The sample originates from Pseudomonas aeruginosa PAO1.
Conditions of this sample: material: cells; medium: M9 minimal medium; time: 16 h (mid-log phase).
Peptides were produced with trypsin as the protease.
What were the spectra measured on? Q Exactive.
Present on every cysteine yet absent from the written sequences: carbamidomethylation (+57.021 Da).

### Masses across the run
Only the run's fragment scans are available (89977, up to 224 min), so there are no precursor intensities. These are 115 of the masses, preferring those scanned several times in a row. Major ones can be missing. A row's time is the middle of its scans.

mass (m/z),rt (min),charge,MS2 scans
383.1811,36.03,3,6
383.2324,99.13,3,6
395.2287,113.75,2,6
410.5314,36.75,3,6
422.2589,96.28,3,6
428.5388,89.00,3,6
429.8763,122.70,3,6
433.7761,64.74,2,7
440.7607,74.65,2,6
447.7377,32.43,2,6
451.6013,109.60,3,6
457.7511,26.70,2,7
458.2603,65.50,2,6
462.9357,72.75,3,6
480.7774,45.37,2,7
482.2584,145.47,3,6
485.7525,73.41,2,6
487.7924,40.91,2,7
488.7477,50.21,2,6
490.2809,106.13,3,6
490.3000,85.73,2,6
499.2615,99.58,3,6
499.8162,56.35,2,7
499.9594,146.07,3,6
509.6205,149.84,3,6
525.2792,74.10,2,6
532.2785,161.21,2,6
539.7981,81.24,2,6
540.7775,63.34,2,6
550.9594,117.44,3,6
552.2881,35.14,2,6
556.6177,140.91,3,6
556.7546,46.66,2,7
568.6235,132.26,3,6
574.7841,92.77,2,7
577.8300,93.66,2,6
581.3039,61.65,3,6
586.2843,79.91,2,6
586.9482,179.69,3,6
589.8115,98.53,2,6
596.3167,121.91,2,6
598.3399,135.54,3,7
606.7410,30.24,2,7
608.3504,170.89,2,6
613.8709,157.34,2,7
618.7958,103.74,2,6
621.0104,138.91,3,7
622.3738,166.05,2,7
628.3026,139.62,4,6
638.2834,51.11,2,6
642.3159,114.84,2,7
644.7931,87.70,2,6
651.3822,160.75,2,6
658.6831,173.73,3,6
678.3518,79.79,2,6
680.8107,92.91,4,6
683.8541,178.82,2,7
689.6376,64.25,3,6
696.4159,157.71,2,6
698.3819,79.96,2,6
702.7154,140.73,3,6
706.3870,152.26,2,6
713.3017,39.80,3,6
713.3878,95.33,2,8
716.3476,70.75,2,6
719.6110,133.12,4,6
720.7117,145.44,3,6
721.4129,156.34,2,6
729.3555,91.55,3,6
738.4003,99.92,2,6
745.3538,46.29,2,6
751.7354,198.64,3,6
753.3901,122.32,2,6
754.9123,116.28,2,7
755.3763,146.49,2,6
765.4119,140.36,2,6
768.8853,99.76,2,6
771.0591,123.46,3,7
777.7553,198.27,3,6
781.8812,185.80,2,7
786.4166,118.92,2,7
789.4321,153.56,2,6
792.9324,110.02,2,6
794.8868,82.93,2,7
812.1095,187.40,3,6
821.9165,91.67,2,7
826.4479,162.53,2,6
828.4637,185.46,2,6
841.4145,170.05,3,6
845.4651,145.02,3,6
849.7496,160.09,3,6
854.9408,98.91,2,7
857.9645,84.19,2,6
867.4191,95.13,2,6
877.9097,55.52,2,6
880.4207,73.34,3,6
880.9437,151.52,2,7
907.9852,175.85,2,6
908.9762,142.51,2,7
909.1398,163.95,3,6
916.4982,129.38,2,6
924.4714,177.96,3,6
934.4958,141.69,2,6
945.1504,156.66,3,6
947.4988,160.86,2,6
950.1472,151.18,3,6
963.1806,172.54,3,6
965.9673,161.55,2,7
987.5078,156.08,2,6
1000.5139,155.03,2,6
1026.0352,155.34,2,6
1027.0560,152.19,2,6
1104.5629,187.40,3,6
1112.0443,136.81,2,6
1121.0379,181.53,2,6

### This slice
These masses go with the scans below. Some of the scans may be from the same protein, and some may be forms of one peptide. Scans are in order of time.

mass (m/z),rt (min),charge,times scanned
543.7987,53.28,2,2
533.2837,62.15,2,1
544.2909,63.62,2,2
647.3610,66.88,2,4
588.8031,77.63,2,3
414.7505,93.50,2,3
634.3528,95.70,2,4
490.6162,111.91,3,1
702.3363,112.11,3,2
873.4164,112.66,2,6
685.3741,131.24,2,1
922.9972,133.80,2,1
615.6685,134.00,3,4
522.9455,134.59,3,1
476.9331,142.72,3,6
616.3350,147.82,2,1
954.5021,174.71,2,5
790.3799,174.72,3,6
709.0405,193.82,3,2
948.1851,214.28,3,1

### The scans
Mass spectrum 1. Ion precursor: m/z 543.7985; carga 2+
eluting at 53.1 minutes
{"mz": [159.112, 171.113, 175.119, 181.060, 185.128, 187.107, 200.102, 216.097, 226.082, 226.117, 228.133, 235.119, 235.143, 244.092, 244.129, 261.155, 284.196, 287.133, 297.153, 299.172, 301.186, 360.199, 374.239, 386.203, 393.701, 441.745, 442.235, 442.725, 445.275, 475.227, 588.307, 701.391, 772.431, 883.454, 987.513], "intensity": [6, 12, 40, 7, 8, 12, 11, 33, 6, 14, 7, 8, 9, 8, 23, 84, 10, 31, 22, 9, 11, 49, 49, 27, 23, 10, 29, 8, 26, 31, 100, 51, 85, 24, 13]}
Fragment annotation:
mz,ion
175.119,y1+ +R
360.199,y3+ +NA
475.227,y4+ +D
588.307,y5+ +I
701.391,y6+ +I
772.431,y7+ +A
987.513,y9+ +SQ
187.107,b2+ +VS
386.203,b4+ +QA
883.454,y8-NH3+
441.745,y8-H2O++
442.235,y8-NH3++
297.153,b3-H2O+
159.112,a2+
185.128,int. AI
200.102,int. QA
216.097,int. SQ
287.133,int. SQA
Rank 1: VSQAIIDNAR
How sure: almost certain, 99%
Close rivals: none
From: Glycerol-3-phosphate regulon repressor (glpR, Q51391)

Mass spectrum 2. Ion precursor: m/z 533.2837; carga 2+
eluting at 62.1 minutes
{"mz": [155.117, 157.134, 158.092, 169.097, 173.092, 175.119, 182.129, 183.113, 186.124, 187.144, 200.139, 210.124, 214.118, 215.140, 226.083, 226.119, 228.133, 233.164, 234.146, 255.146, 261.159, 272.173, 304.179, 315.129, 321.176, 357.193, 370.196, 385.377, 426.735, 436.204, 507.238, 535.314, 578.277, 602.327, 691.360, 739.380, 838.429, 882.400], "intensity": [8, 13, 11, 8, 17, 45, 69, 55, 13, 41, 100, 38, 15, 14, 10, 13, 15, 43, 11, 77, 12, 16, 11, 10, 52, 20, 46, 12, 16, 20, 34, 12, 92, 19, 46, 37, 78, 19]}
Fragment annotation:
mz,ion
234.146,y2+ +SK
321.176,y3+ +S
436.204,y4+ +D
507.238,y5+ +A
578.277,y6+ +A
691.360,y7+ +L
838.429,y8+ +F
228.133,b2+ +QV
210.124,b2-H2O+
357.193,b3-H2O+
200.139,a2+
233.164,int. FL-CO
261.159,int. FL
Rank 1: QVFLAADSSK
How sure: almost certain, 99%
Close rivals: none
From: Glycerol-3-phosphate regulon repressor (glpR, Q51391)

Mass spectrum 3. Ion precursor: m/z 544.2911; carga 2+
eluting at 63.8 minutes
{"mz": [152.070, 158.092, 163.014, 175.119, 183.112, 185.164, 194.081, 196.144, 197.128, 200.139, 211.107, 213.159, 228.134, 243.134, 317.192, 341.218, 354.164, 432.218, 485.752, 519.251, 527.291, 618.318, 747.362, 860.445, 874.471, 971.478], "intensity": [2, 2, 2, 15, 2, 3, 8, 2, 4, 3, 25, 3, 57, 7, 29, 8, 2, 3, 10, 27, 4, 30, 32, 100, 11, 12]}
Fragment annotation:
mz,ion
175.119,y1+ +R
317.192,y3+ +AA
432.218,y4+ +D
519.251,y5+ +S
618.318,y6+ +V
747.362,y7+ +E
860.445,y8+ +L
228.134,b2+ +VQ
341.218,b3+ +L
158.092,y1-NH3+
971.478,y9-NH3+
485.752,y9-H2O++
211.107,b2-NH3+
200.139,a2+
243.134,int. LE
Rank 1: VQLEVSDAAR
How sure: almost certain, 99%
Close rivals: none
From: ATP-binding protease component ClpA (clpA, Q9I0L8)

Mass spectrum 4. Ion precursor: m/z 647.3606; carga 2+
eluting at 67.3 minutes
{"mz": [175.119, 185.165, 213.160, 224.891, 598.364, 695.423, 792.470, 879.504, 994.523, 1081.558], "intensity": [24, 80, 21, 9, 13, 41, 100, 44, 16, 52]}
Fragment annotation:
mz,ion
175.119,y1+ +R
598.364,y6+
695.423,y7+ +P
792.470,y8+ +P
879.504,y9+ +S
994.523,y10+ +D
1081.558,y11+ +S
213.160,b2+ +VI
185.165,a2+
Rank 1: VISDSPPPAAIAR
How sure: almost certain, 99%
Close rivals: none
From: Glycerol-3-phosphate regulon repressor (glpR, Q51391)

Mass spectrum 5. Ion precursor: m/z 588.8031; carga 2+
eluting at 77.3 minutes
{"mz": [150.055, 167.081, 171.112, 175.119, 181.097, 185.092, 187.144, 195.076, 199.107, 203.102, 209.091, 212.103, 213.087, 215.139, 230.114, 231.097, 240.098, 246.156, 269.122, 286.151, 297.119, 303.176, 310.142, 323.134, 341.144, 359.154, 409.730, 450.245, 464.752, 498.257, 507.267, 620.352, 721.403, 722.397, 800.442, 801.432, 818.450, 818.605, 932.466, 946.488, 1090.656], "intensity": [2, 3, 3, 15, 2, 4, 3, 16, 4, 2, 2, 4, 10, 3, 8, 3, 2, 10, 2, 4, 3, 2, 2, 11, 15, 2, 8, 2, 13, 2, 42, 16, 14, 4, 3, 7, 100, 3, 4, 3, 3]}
Fragment annotation:
mz,ion
175.119,y1+ +R
303.176,y2+ +Q
450.245,y3+ +F
507.267,y4+ +G
620.352,y5+ +L
721.403,y6+ +T
818.450,y7+ +P
409.730,y7++
231.097,b2+ +ET
359.154,b3+ +Q
286.151,y2-NH3+
800.442,y7-H2O+
801.432,y7-NH3+
464.752,y8-H2O++
213.087,b2-H2O+
341.144,b3-H2O+
203.102,a2+
171.112,int. LG
181.097,int. PT-H2O
187.144,int. TL-CO
199.107,int. PT
212.103,int. TQ-H2O
215.139,int. TL
230.114,int. TQ
Rank 1: ETQPTLGFQR
How sure: almost certain, 99%
Close rivals: none
From: ATP-binding protease component ClpA (clpA, Q9I0L8)

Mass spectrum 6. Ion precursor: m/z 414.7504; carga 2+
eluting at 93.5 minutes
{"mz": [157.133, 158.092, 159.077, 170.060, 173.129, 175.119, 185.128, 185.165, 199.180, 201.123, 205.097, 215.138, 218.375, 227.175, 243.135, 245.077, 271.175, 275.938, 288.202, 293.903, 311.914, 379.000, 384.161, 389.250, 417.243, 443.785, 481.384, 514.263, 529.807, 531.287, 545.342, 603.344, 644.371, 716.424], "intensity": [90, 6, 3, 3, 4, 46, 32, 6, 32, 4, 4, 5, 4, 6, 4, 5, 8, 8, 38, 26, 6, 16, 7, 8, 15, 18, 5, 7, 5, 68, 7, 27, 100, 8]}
Fragment annotation:
mz,ion
175.119,y1+ +R
288.202,y2+ +L
417.243,y3+ +E
531.287,y4+ +N
644.371,y5+ +L
185.128,b2+ +AL
158.092,y1-NH3+
271.175,y2-NH3+
514.263,y4-NH3+
157.133,a2+
199.180,int. LL-CO
215.138,int. EL-CO
227.175,int. LL
243.135,int. EL
Rank 1: ALLNELR
How sure: almost certain, 99%
Close rivals: none
From: ATP-binding protease component ClpA (clpA, Q9I0L8)

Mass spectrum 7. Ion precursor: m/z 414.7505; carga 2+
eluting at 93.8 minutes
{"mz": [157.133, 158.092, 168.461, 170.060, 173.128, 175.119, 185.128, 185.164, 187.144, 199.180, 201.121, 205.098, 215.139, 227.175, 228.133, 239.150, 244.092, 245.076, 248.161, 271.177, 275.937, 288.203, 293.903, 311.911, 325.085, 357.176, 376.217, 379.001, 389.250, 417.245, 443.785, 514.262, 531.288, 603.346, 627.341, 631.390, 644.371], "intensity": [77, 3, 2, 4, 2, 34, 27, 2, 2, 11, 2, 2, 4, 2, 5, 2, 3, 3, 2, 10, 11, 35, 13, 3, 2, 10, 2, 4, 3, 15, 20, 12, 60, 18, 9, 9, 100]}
Same precursor as scan 6 and at about the same time. Recurring here: scan 6's b2+, y1+, y2+, y3+, y4+ and y5+.
Fragment annotation:
mz,ion
175.119,y1+ +R
288.203,y2+ +L
417.245,y3+ +E
531.288,y4+ +N
644.371,y5+ +L
185.128,b2+ +AL
158.092,y1-NH3+
271.177,y2-NH3+
514.262,y4-NH3+
627.341,y5-NH3+
157.133,a2+
199.180,int. LL-CO
227.175,int. LL
228.133,int. LN
244.092,int. NE
357.176,int. LNE
Rank 1: ALLNELR
How sure: almost certain, 99%
Close rivals: none
From: ATP-binding protease component ClpA (clpA, Q9I0L8)

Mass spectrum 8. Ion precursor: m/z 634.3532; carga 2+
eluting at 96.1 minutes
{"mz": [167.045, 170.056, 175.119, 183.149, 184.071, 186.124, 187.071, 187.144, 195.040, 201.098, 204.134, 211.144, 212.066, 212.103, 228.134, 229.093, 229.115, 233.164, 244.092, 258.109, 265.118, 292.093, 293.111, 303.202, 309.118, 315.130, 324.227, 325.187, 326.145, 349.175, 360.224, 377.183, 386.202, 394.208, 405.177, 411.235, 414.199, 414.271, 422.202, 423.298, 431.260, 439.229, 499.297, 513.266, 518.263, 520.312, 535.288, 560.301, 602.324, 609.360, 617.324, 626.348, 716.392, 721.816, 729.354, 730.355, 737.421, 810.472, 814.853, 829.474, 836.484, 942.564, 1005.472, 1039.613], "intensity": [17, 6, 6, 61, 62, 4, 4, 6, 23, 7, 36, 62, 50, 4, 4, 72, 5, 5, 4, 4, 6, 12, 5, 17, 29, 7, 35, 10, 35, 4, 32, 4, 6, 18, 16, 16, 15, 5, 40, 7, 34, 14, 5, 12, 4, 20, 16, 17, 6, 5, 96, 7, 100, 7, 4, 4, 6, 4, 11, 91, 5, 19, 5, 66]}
Fragment annotation:
mz,ion
204.134,y2+ +GK
303.202,y3+ +V
360.224,y4+ +G
431.260,y5+ +A
560.301,y6+ +E
617.324,y7+ +G
716.392,y8+ +V
829.474,y9+ +L
942.564,y10+ +L
1039.613,y11+ +P
520.312,y11++
229.093,b2+ +NN
326.145,b3+ +P
439.229,b4+ +L
186.124,y2-H2O+
212.066,b2-NH3+
309.118,b3-NH3+
422.202,b4-NH3+
535.288,b5-NH3+
201.098,a2+
411.235,a4+
183.149,int. PL-CO
187.071,int. GE
211.144,int. PL
212.103,int. NP
228.134,int. AGV
258.109,int. GEA
315.130,int. GEAG
324.227,int. PLL
325.187,int. NPL
423.298,int. PLLV
609.360,int. PLLVGE
Rank 1: NNPLLVGEAGVGK
How sure: almost certain, 99%
Close rivals: none
From: ATP-binding protease component ClpA (clpA, Q9I0L8)

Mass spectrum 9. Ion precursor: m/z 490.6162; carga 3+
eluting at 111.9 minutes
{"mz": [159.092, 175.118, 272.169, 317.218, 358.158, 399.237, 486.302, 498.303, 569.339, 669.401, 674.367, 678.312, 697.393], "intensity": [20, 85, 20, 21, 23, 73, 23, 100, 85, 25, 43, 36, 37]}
Fragment annotation:
mz,ion
317.218,y3+ +VAK
674.367,y6+ +EDI
399.237,b3+ +RIE
498.303,b4+ +V
569.339,b5+ +A
697.393,b6+ +Q
669.401,a6+
358.158,int. EDI
Rank 1: RIEVAQVEDIVAK
How sure: almost certain, 99%
Close rivals: none
From: ATP-binding protease component ClpA (clpA, Q9I0L8)

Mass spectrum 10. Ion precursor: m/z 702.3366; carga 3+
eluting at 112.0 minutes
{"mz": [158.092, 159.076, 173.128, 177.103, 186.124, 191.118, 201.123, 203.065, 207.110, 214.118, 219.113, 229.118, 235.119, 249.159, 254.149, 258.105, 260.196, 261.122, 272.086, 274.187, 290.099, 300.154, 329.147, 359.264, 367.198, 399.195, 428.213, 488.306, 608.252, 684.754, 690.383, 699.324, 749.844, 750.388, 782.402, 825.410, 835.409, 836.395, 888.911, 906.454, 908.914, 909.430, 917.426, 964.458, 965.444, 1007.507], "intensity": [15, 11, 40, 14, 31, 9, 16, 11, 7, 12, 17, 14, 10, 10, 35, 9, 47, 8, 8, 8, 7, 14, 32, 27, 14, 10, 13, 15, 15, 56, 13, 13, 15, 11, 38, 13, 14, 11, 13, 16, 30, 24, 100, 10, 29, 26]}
Fragment annotation:
mz,ion
260.196,y2+ +IK
359.264,y3+ +V
488.306,y4+ +E
690.383,y6+ +AM
906.454,y8+ +TD
1007.507,y9+ +T
888.911,y15++
917.426,y16++ +G
159.076,b2+ +AS
749.844,y13-NH3++
908.914,y16-NH3++
965.444,y17-NH3++
254.149,b3-H2O+
173.128,int. SI-CO
201.123,int. SI
229.118,int. EV
Rank 1: ASIGFNQQDHTTDAMEVIK
How sure: almost certain, 99%
Close rivals: none
From: ATP-binding protease component ClpA (clpA, Q9I0L8)

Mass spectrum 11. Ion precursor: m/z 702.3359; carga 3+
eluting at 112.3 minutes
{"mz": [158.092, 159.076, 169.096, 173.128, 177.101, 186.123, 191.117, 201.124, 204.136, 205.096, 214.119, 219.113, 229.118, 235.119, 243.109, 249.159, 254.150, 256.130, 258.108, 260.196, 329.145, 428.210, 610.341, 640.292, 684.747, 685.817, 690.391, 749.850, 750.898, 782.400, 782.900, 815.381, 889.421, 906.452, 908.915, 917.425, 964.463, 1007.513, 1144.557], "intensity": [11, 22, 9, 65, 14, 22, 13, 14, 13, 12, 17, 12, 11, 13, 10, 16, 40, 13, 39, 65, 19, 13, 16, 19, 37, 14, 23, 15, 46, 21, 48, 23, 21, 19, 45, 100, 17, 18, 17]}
Same precursor as scan 10 and at about the same time. Recurring here: scan 10's b2+, y2+, y6+, y8+, y9+ and y16++.
Fragment annotation:
mz,ion
260.196,y2+ +IK
690.391,y6+
906.452,y8+ +TD
1007.513,y9+ +T
1144.557,y10+ +H
815.381,y14++
917.425,y16++ +GF
159.076,b2+ +AS
889.421,y8-NH3+
685.817,y12-NH3++
749.850,y13-NH3++
908.915,y16-NH3++
254.150,b3-H2O+
173.128,int. SI-CO
177.101,int. GF-CO
201.124,int. SI
205.096,int. GF
229.118,int. EV
243.109,int. NQ
Rank 1: ASIGFNQQDHTTDAMEVIK
How sure: highly likely, 90%
Close rivals: none
From: ATP-binding protease component ClpA (clpA, Q9I0L8)

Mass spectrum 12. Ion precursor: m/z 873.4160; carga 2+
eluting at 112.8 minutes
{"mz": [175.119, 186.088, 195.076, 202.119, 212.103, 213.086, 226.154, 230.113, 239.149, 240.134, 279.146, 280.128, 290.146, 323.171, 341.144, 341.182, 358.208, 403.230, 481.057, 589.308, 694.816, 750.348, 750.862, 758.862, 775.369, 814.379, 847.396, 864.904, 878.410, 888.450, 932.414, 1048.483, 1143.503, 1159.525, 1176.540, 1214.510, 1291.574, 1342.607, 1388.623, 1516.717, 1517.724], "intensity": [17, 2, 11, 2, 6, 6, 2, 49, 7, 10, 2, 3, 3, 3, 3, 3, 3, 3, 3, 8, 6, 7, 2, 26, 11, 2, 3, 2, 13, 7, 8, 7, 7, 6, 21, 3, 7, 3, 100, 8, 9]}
Fragment annotation: none made
Rank 1: none found

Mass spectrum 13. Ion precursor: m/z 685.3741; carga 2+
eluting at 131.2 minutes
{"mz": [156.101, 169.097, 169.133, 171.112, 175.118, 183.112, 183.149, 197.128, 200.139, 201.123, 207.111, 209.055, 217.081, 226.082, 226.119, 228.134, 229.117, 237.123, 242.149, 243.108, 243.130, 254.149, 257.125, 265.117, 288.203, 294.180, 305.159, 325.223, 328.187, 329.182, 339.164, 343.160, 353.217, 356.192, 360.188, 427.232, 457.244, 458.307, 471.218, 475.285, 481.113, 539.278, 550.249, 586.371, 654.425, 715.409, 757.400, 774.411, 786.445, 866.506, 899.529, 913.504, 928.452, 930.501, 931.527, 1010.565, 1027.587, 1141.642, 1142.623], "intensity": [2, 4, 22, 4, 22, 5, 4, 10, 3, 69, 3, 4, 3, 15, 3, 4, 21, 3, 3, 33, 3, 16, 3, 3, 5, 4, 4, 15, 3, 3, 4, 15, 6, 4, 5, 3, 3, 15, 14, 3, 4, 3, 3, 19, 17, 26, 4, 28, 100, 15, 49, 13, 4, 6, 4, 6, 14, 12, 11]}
Fragment annotation:
mz,ion
175.118,y1+ +R
288.203,y2+ +L
458.307,y4+ +GL
586.371,y5+ +Q
715.409,y6+ +E
786.445,y7+ +A
899.529,y8+ +L
1027.587,y9+ +Q
229.117,b2+ +DI
343.160,b3+ +N
471.218,b4+ +Q
1010.565,y9-NH3+
201.123,a2+
200.139,int. IN-CO
228.134,int. IN
243.108,int. NQ
427.232,int. NQLA
Rank 1: DINQLAEQGLLR
How sure: almost certain, 99%
Close rivals: none
From: Glycerol-3-phosphate regulon repressor (glpR, Q51391)
Looks chimeric with: VAAGGFPDPAVIVR [z=2] - b2+ 171.112, b3+ 242.149, b5+ 356.192, y6+ 654.425, y8+ 866.506

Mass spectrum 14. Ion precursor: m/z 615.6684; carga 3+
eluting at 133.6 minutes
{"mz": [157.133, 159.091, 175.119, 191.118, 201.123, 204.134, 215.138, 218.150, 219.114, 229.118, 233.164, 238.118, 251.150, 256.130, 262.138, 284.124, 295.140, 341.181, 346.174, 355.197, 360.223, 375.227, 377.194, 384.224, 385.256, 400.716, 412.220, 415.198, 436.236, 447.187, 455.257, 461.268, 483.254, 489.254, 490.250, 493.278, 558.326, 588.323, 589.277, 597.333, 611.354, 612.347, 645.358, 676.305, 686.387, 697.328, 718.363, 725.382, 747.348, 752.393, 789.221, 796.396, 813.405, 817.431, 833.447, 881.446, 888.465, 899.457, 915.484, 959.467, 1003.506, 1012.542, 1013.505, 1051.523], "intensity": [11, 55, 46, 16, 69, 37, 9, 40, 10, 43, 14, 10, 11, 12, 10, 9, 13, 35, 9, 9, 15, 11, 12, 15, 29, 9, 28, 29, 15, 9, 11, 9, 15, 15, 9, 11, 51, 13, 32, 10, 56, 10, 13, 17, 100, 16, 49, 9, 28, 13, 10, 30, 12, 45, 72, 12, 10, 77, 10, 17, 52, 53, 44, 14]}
Fragment annotation:
mz,ion
204.134,y2+ +GK
360.223,y4+ +GV
461.268,y5+ +T
558.326,y6+ +P
686.387,y8+ +AG
833.447,y9+ +F
284.124,b3+ +APD
412.220,b4+ +K
752.393,b8+
899.457,b9+ +F
1012.542,b10+ +L
597.333,y7-H2O+
881.446,b9-H2O+
256.130,a3+
384.224,a4+
341.181,int. PDK
355.197,int. PTGV
Rank 1: APDKPVGSFLFAGPTGVGK
How sure: almost certain, 99%
Close rivals: none
From: ATP-binding protease component ClpA (clpA, Q9I0L8)

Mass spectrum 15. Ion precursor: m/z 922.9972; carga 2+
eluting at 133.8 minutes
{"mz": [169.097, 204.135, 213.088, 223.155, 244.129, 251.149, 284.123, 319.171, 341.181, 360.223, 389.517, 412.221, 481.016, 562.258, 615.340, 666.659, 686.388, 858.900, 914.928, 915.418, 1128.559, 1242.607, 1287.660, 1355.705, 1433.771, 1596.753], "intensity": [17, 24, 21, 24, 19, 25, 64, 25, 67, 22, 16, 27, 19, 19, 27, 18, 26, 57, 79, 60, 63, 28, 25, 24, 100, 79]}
Same neutral mass as scan 14, at another charge and at about the same time. Recurring here: that scan's b3+, b4+, y2+, y4+ and y8+.
Fragment annotation:
mz,ion
204.135,y2+ +GK
360.223,y4+ +GV
615.340,y7+ +GPT
686.388,y8+ +A
1433.771,y15+
169.097,b2+ +AP
284.123,b3+ +D
412.221,b4+ +K
1287.660,b13+
244.129,int. VGS
341.181,int. PDK
Rank 1: APDKPVGSFLFAGPTGVGK
How sure: highly likely, 90%
Close rivals: none
From: ATP-binding protease component ClpA (clpA, Q9I0L8)

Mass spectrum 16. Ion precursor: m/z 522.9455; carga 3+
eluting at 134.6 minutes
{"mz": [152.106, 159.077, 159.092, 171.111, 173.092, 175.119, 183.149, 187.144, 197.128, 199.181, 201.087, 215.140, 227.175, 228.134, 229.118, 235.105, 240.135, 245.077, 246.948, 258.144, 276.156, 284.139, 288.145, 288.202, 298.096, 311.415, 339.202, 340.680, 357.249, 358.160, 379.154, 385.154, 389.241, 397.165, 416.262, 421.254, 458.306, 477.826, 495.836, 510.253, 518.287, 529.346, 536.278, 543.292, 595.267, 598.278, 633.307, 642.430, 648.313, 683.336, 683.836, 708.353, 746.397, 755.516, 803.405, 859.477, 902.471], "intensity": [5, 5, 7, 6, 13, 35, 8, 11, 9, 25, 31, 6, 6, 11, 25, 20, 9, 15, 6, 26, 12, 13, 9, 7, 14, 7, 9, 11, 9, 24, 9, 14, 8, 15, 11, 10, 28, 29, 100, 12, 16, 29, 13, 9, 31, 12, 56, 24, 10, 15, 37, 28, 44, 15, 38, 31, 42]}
Fragment annotation:
mz,ion
276.156,y2+ +EK
389.241,y3+ +I
518.287,y4+ +E
633.307,y5+ +D
746.397,y6+ +L
859.477,y7+ +L
595.267,b5+
708.353,b6+ +L
258.144,y2-H2O+
171.111,a2+
358.160,int. LDE
397.165,int. HCV
510.253,int. HCVL
Rank 1: TPHCVLLLDEIEK
How sure: almost certain, 99%
Close rivals: none
From: ATP-binding protease component ClpA (clpA, Q9I0L8)

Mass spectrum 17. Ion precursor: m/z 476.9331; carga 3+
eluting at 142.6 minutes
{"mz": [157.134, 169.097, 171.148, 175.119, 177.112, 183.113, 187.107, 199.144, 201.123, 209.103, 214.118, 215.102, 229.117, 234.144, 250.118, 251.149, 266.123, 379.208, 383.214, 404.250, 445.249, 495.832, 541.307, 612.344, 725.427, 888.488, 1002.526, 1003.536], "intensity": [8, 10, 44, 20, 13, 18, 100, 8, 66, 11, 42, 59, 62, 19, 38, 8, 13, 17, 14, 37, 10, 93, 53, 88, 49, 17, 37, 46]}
Fragment annotation:
mz,ion
234.144,y2+ +SK
404.250,y4+ +GI
612.344,y6+ +AH
725.427,y7+ +I
1002.526,y9+ +NY
229.117,b2+ +ID
888.488,b8+
201.123,a2+
171.148,int. VV-CO
187.107,int. DV-CO
199.144,int. VV
209.103,int. AH
214.118,int. VN
215.102,int. DV
266.123,int. AHG
379.208,int. IAHG
1003.536,y9+ 13C
Rank 1: IDVVNYIAHGISK
How sure: almost certain, 99%
Close rivals: none
From: ATP-binding protease component ClpA (clpA, Q9I0L8)

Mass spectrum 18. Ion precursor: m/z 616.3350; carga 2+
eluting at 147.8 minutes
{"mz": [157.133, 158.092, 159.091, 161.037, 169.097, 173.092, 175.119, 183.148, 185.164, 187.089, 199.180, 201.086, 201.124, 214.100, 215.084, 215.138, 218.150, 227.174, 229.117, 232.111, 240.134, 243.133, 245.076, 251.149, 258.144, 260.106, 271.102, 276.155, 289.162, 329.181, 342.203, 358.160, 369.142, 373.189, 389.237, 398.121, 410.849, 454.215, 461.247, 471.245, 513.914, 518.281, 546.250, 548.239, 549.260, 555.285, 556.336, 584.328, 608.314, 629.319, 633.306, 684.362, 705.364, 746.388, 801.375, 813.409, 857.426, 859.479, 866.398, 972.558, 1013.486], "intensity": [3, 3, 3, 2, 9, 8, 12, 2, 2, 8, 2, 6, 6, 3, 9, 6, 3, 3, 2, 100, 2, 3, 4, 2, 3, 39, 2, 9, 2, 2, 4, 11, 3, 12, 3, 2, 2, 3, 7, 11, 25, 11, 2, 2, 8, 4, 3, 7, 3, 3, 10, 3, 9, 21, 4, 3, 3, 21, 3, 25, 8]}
Compared with scan 16, the neutral mass is about 335.16 Da lighter. Shared peaks include that scan's y2+, y3+, y4+, y5+, y6+ and y7+. Shifted by that mass: that scan's b5+ to 260.106 (b2+ here), b6+ to 373.189 (b3+ here).
Fragment annotation:
mz,ion
276.155,y2+ +EK
389.237,y3+ +I
518.281,y4+ +E
633.306,y5+ +D
746.388,y6+ +L
859.479,y7+ +L
972.558,y8+ +L
260.106,b2+ +CV
373.189,b3+ +L
258.144,y2-H2O+
232.111,a2+
199.180,int. LL-CO
201.124,int. LD-CO
215.138,int. EI-CO
227.174,int. LL
229.117,int. LD
243.133,int. EI
245.076,int. DE
342.203,int. LLD
358.160,int. LDE
471.245,int. LLDE
Rank 1: CVLLLDEIEK
How sure: almost certain, 99%
Close rivals: none
From: ATP-binding protease component ClpA (clpA, Q9I0L8)

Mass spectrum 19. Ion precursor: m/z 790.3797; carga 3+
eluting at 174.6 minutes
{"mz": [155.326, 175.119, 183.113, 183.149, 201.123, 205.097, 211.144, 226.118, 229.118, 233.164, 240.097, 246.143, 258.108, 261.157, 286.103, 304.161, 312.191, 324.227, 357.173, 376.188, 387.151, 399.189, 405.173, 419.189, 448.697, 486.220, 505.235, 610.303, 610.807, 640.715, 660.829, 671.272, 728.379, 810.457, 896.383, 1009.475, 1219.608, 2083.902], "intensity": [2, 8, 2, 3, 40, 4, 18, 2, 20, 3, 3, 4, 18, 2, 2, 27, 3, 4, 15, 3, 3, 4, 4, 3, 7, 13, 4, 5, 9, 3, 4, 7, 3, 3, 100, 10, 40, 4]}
Fragment annotation:
mz,ion
175.119,y1+ +R
304.161,y2+ +E
419.189,y3+ +D
671.272,y5+ +HD
896.383,y7+ +PQ
448.697,y7++
1009.475,y8+ +I
505.235,y8++
1219.608,y10+ +PL
610.303,y10++
660.829,y11++ +T
229.118,b2+ +DL
357.173,b3+ +Q
486.220,b4+ +E
201.123,a2+
183.149,int. PL-CO
211.144,int. PL
226.118,int. PQ
240.097,int. QE-H2O
258.108,int. QE
312.191,int. TPL
324.227,int. PLI
376.188,int. FID
405.173,int. QEF
Rank 1: DLQEFIDSTTPLIPQHDDER
How sure: almost certain, 99%
Close rivals: none
From: ATP-binding protease component ClpA (clpA, Q9I0L8)

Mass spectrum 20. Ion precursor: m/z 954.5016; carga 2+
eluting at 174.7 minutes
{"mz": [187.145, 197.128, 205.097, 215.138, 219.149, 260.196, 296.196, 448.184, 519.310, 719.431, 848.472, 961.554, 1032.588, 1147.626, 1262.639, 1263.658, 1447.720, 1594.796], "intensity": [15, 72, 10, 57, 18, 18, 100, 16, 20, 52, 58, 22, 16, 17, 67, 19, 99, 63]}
Fragment annotation:
mz,ion
260.196,y2+ +IK
519.310,y5+ +STA
719.431,y7+ +SL
848.472,y8+ +E
961.554,y9+ +I
1032.588,y10+ +A
1147.626,y11+ +D
1262.639,y12+ +D
1447.720,y14+ +GQ
1594.796,y15+ +F
215.138,b2+ +LT
197.128,b2-H2O+
296.196,b3-H2O+
187.145,a2+
205.097,int. FG
448.184,int. FGQD
Rank 1: LTVFGQDDAIESLSTAIK
How sure: almost certain, 99%
Close rivals: none
From: ATP-binding protease component ClpA (clpA, Q9I0L8)

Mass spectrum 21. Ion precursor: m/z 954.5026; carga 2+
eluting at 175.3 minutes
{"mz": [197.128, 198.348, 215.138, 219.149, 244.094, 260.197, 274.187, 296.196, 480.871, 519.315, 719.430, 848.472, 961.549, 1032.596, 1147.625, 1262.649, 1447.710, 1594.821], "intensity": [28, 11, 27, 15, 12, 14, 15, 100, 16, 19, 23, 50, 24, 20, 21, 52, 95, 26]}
The same precursor as scan 20. Recurring here: scan 20's y5+, y7+, y8+, y9+, y10+, y11+, y12+ and y14+.
Fragment annotation:
mz,ion
260.197,y2+ +IK
519.315,y5+ +STA
719.430,y7+ +SL
848.472,y8+ +E
961.549,y9+ +I
1032.596,y10+ +A
1147.625,y11+ +D
1262.649,y12+ +D
1447.710,y14+ +GQ
215.138,b2+ +LT
197.128,b2-H2O+
296.196,b3-H2O+
244.094,int. QD
Rank 1: LTVFGQDDAIESLSTAIK
How sure: almost certain, 99%
Close rivals: none
From: ATP-binding protease component ClpA (clpA, Q9I0L8)

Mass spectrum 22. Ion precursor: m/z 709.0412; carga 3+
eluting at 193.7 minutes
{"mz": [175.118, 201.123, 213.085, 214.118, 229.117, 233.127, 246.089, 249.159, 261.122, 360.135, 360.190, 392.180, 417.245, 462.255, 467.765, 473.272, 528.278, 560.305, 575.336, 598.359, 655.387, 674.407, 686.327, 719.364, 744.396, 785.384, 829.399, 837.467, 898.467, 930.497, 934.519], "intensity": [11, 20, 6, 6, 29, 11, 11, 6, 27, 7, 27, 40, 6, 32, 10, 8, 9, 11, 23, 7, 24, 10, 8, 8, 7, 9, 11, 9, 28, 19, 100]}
Fragment annotation: none made
Rank 1: not identified

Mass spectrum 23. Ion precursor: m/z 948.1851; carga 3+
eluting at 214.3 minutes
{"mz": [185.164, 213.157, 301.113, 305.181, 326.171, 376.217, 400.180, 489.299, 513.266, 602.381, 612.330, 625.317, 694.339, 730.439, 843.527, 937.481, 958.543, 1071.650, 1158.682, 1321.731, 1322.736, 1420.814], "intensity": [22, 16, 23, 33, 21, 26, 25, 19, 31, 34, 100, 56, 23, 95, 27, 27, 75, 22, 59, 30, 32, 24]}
Fragment annotation:
mz,ion
305.181,y3+ +GTK
376.217,y4+ +A
489.299,y5+ +L
602.381,y6+ +L
730.439,y8+ +GA
843.527,y9+ +L
958.543,y10+ +D
1071.650,y11+ +L
1158.682,y12+ +S
1321.731,y13+ +Y
1420.814,y14+ +V
213.157,b2+ +IV
513.266,b5+ +DGQ
612.330,b6+ +V
937.481,b9+ +PDL
185.164,a2+
301.113,int. DGQ
326.171,int. PDL
400.180,int. VDGQ
625.317,int. PDLLAD
1322.736,y13+ 13C
Rank 1: IVDGQVPDLLADSVVYSLDLGALLAGTK
How sure: almost certain, 99%
Close rivals: none
From: ATP-binding protease component ClpA (clpA, Q9I0L8)

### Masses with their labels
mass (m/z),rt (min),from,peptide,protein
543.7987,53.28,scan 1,VSQAIIDNAR,glpR
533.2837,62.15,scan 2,QVFLAADSSK,glpR
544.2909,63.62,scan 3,VQLEVSDAAR,clpA
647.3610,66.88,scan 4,VISDSPPPAAIAR,glpR
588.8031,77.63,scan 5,ETQPTLGFQR,clpA
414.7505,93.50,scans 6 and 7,ALLNELR,clpA
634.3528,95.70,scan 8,NNPLLVGEAGVGK,clpA
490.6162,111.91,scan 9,RIEVAQVEDIVAK,clpA
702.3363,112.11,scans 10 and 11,ASIGFNQQDHTTDAMEVIK,clpA
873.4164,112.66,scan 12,unknown,-
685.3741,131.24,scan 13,DINQLAEQGLLR,glpR
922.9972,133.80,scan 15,APDKPVGSFLFAGPTGVGK,clpA
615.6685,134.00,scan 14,APDKPVGSFLFAGPTGVGK,clpA
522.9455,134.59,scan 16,TPHCVLLLDEIEK,clpA
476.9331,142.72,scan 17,IDVVNYIAHGISK,clpA
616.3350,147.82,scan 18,CVLLLDEIEK,clpA
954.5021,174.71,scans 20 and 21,LTVFGQDDAIESLSTAIK,clpA
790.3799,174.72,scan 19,DLQEFIDSTTPLIPQHDDER,clpA
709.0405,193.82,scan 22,unknown,-
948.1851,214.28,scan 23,IVDGQVPDLLADSVVYSLDLGALLAGTK,clpA

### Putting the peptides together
- Scans 1, 2, 4 and 13: 4 peptides of Glycerol-3-phosphate regulon repressor (glpR, Q51391). These scans cover residues 39-50, 190-209 and 227-239 of its 251 residues.
- Scans 3, 5, 6, 7, 8, 9, 10, 11, 14, 15, 16, 17, 18, 19, 20, 21 and 23: 13 peptides of ATP-binding protease component ClpA (clpA, Q9I0L8). These scans cover residues 57-86, 132-144, 213-225, 236-263, 274-280, 425-437, 463-480, 488-506, 561-573, 620-638 and 683-692 of its 758 residues.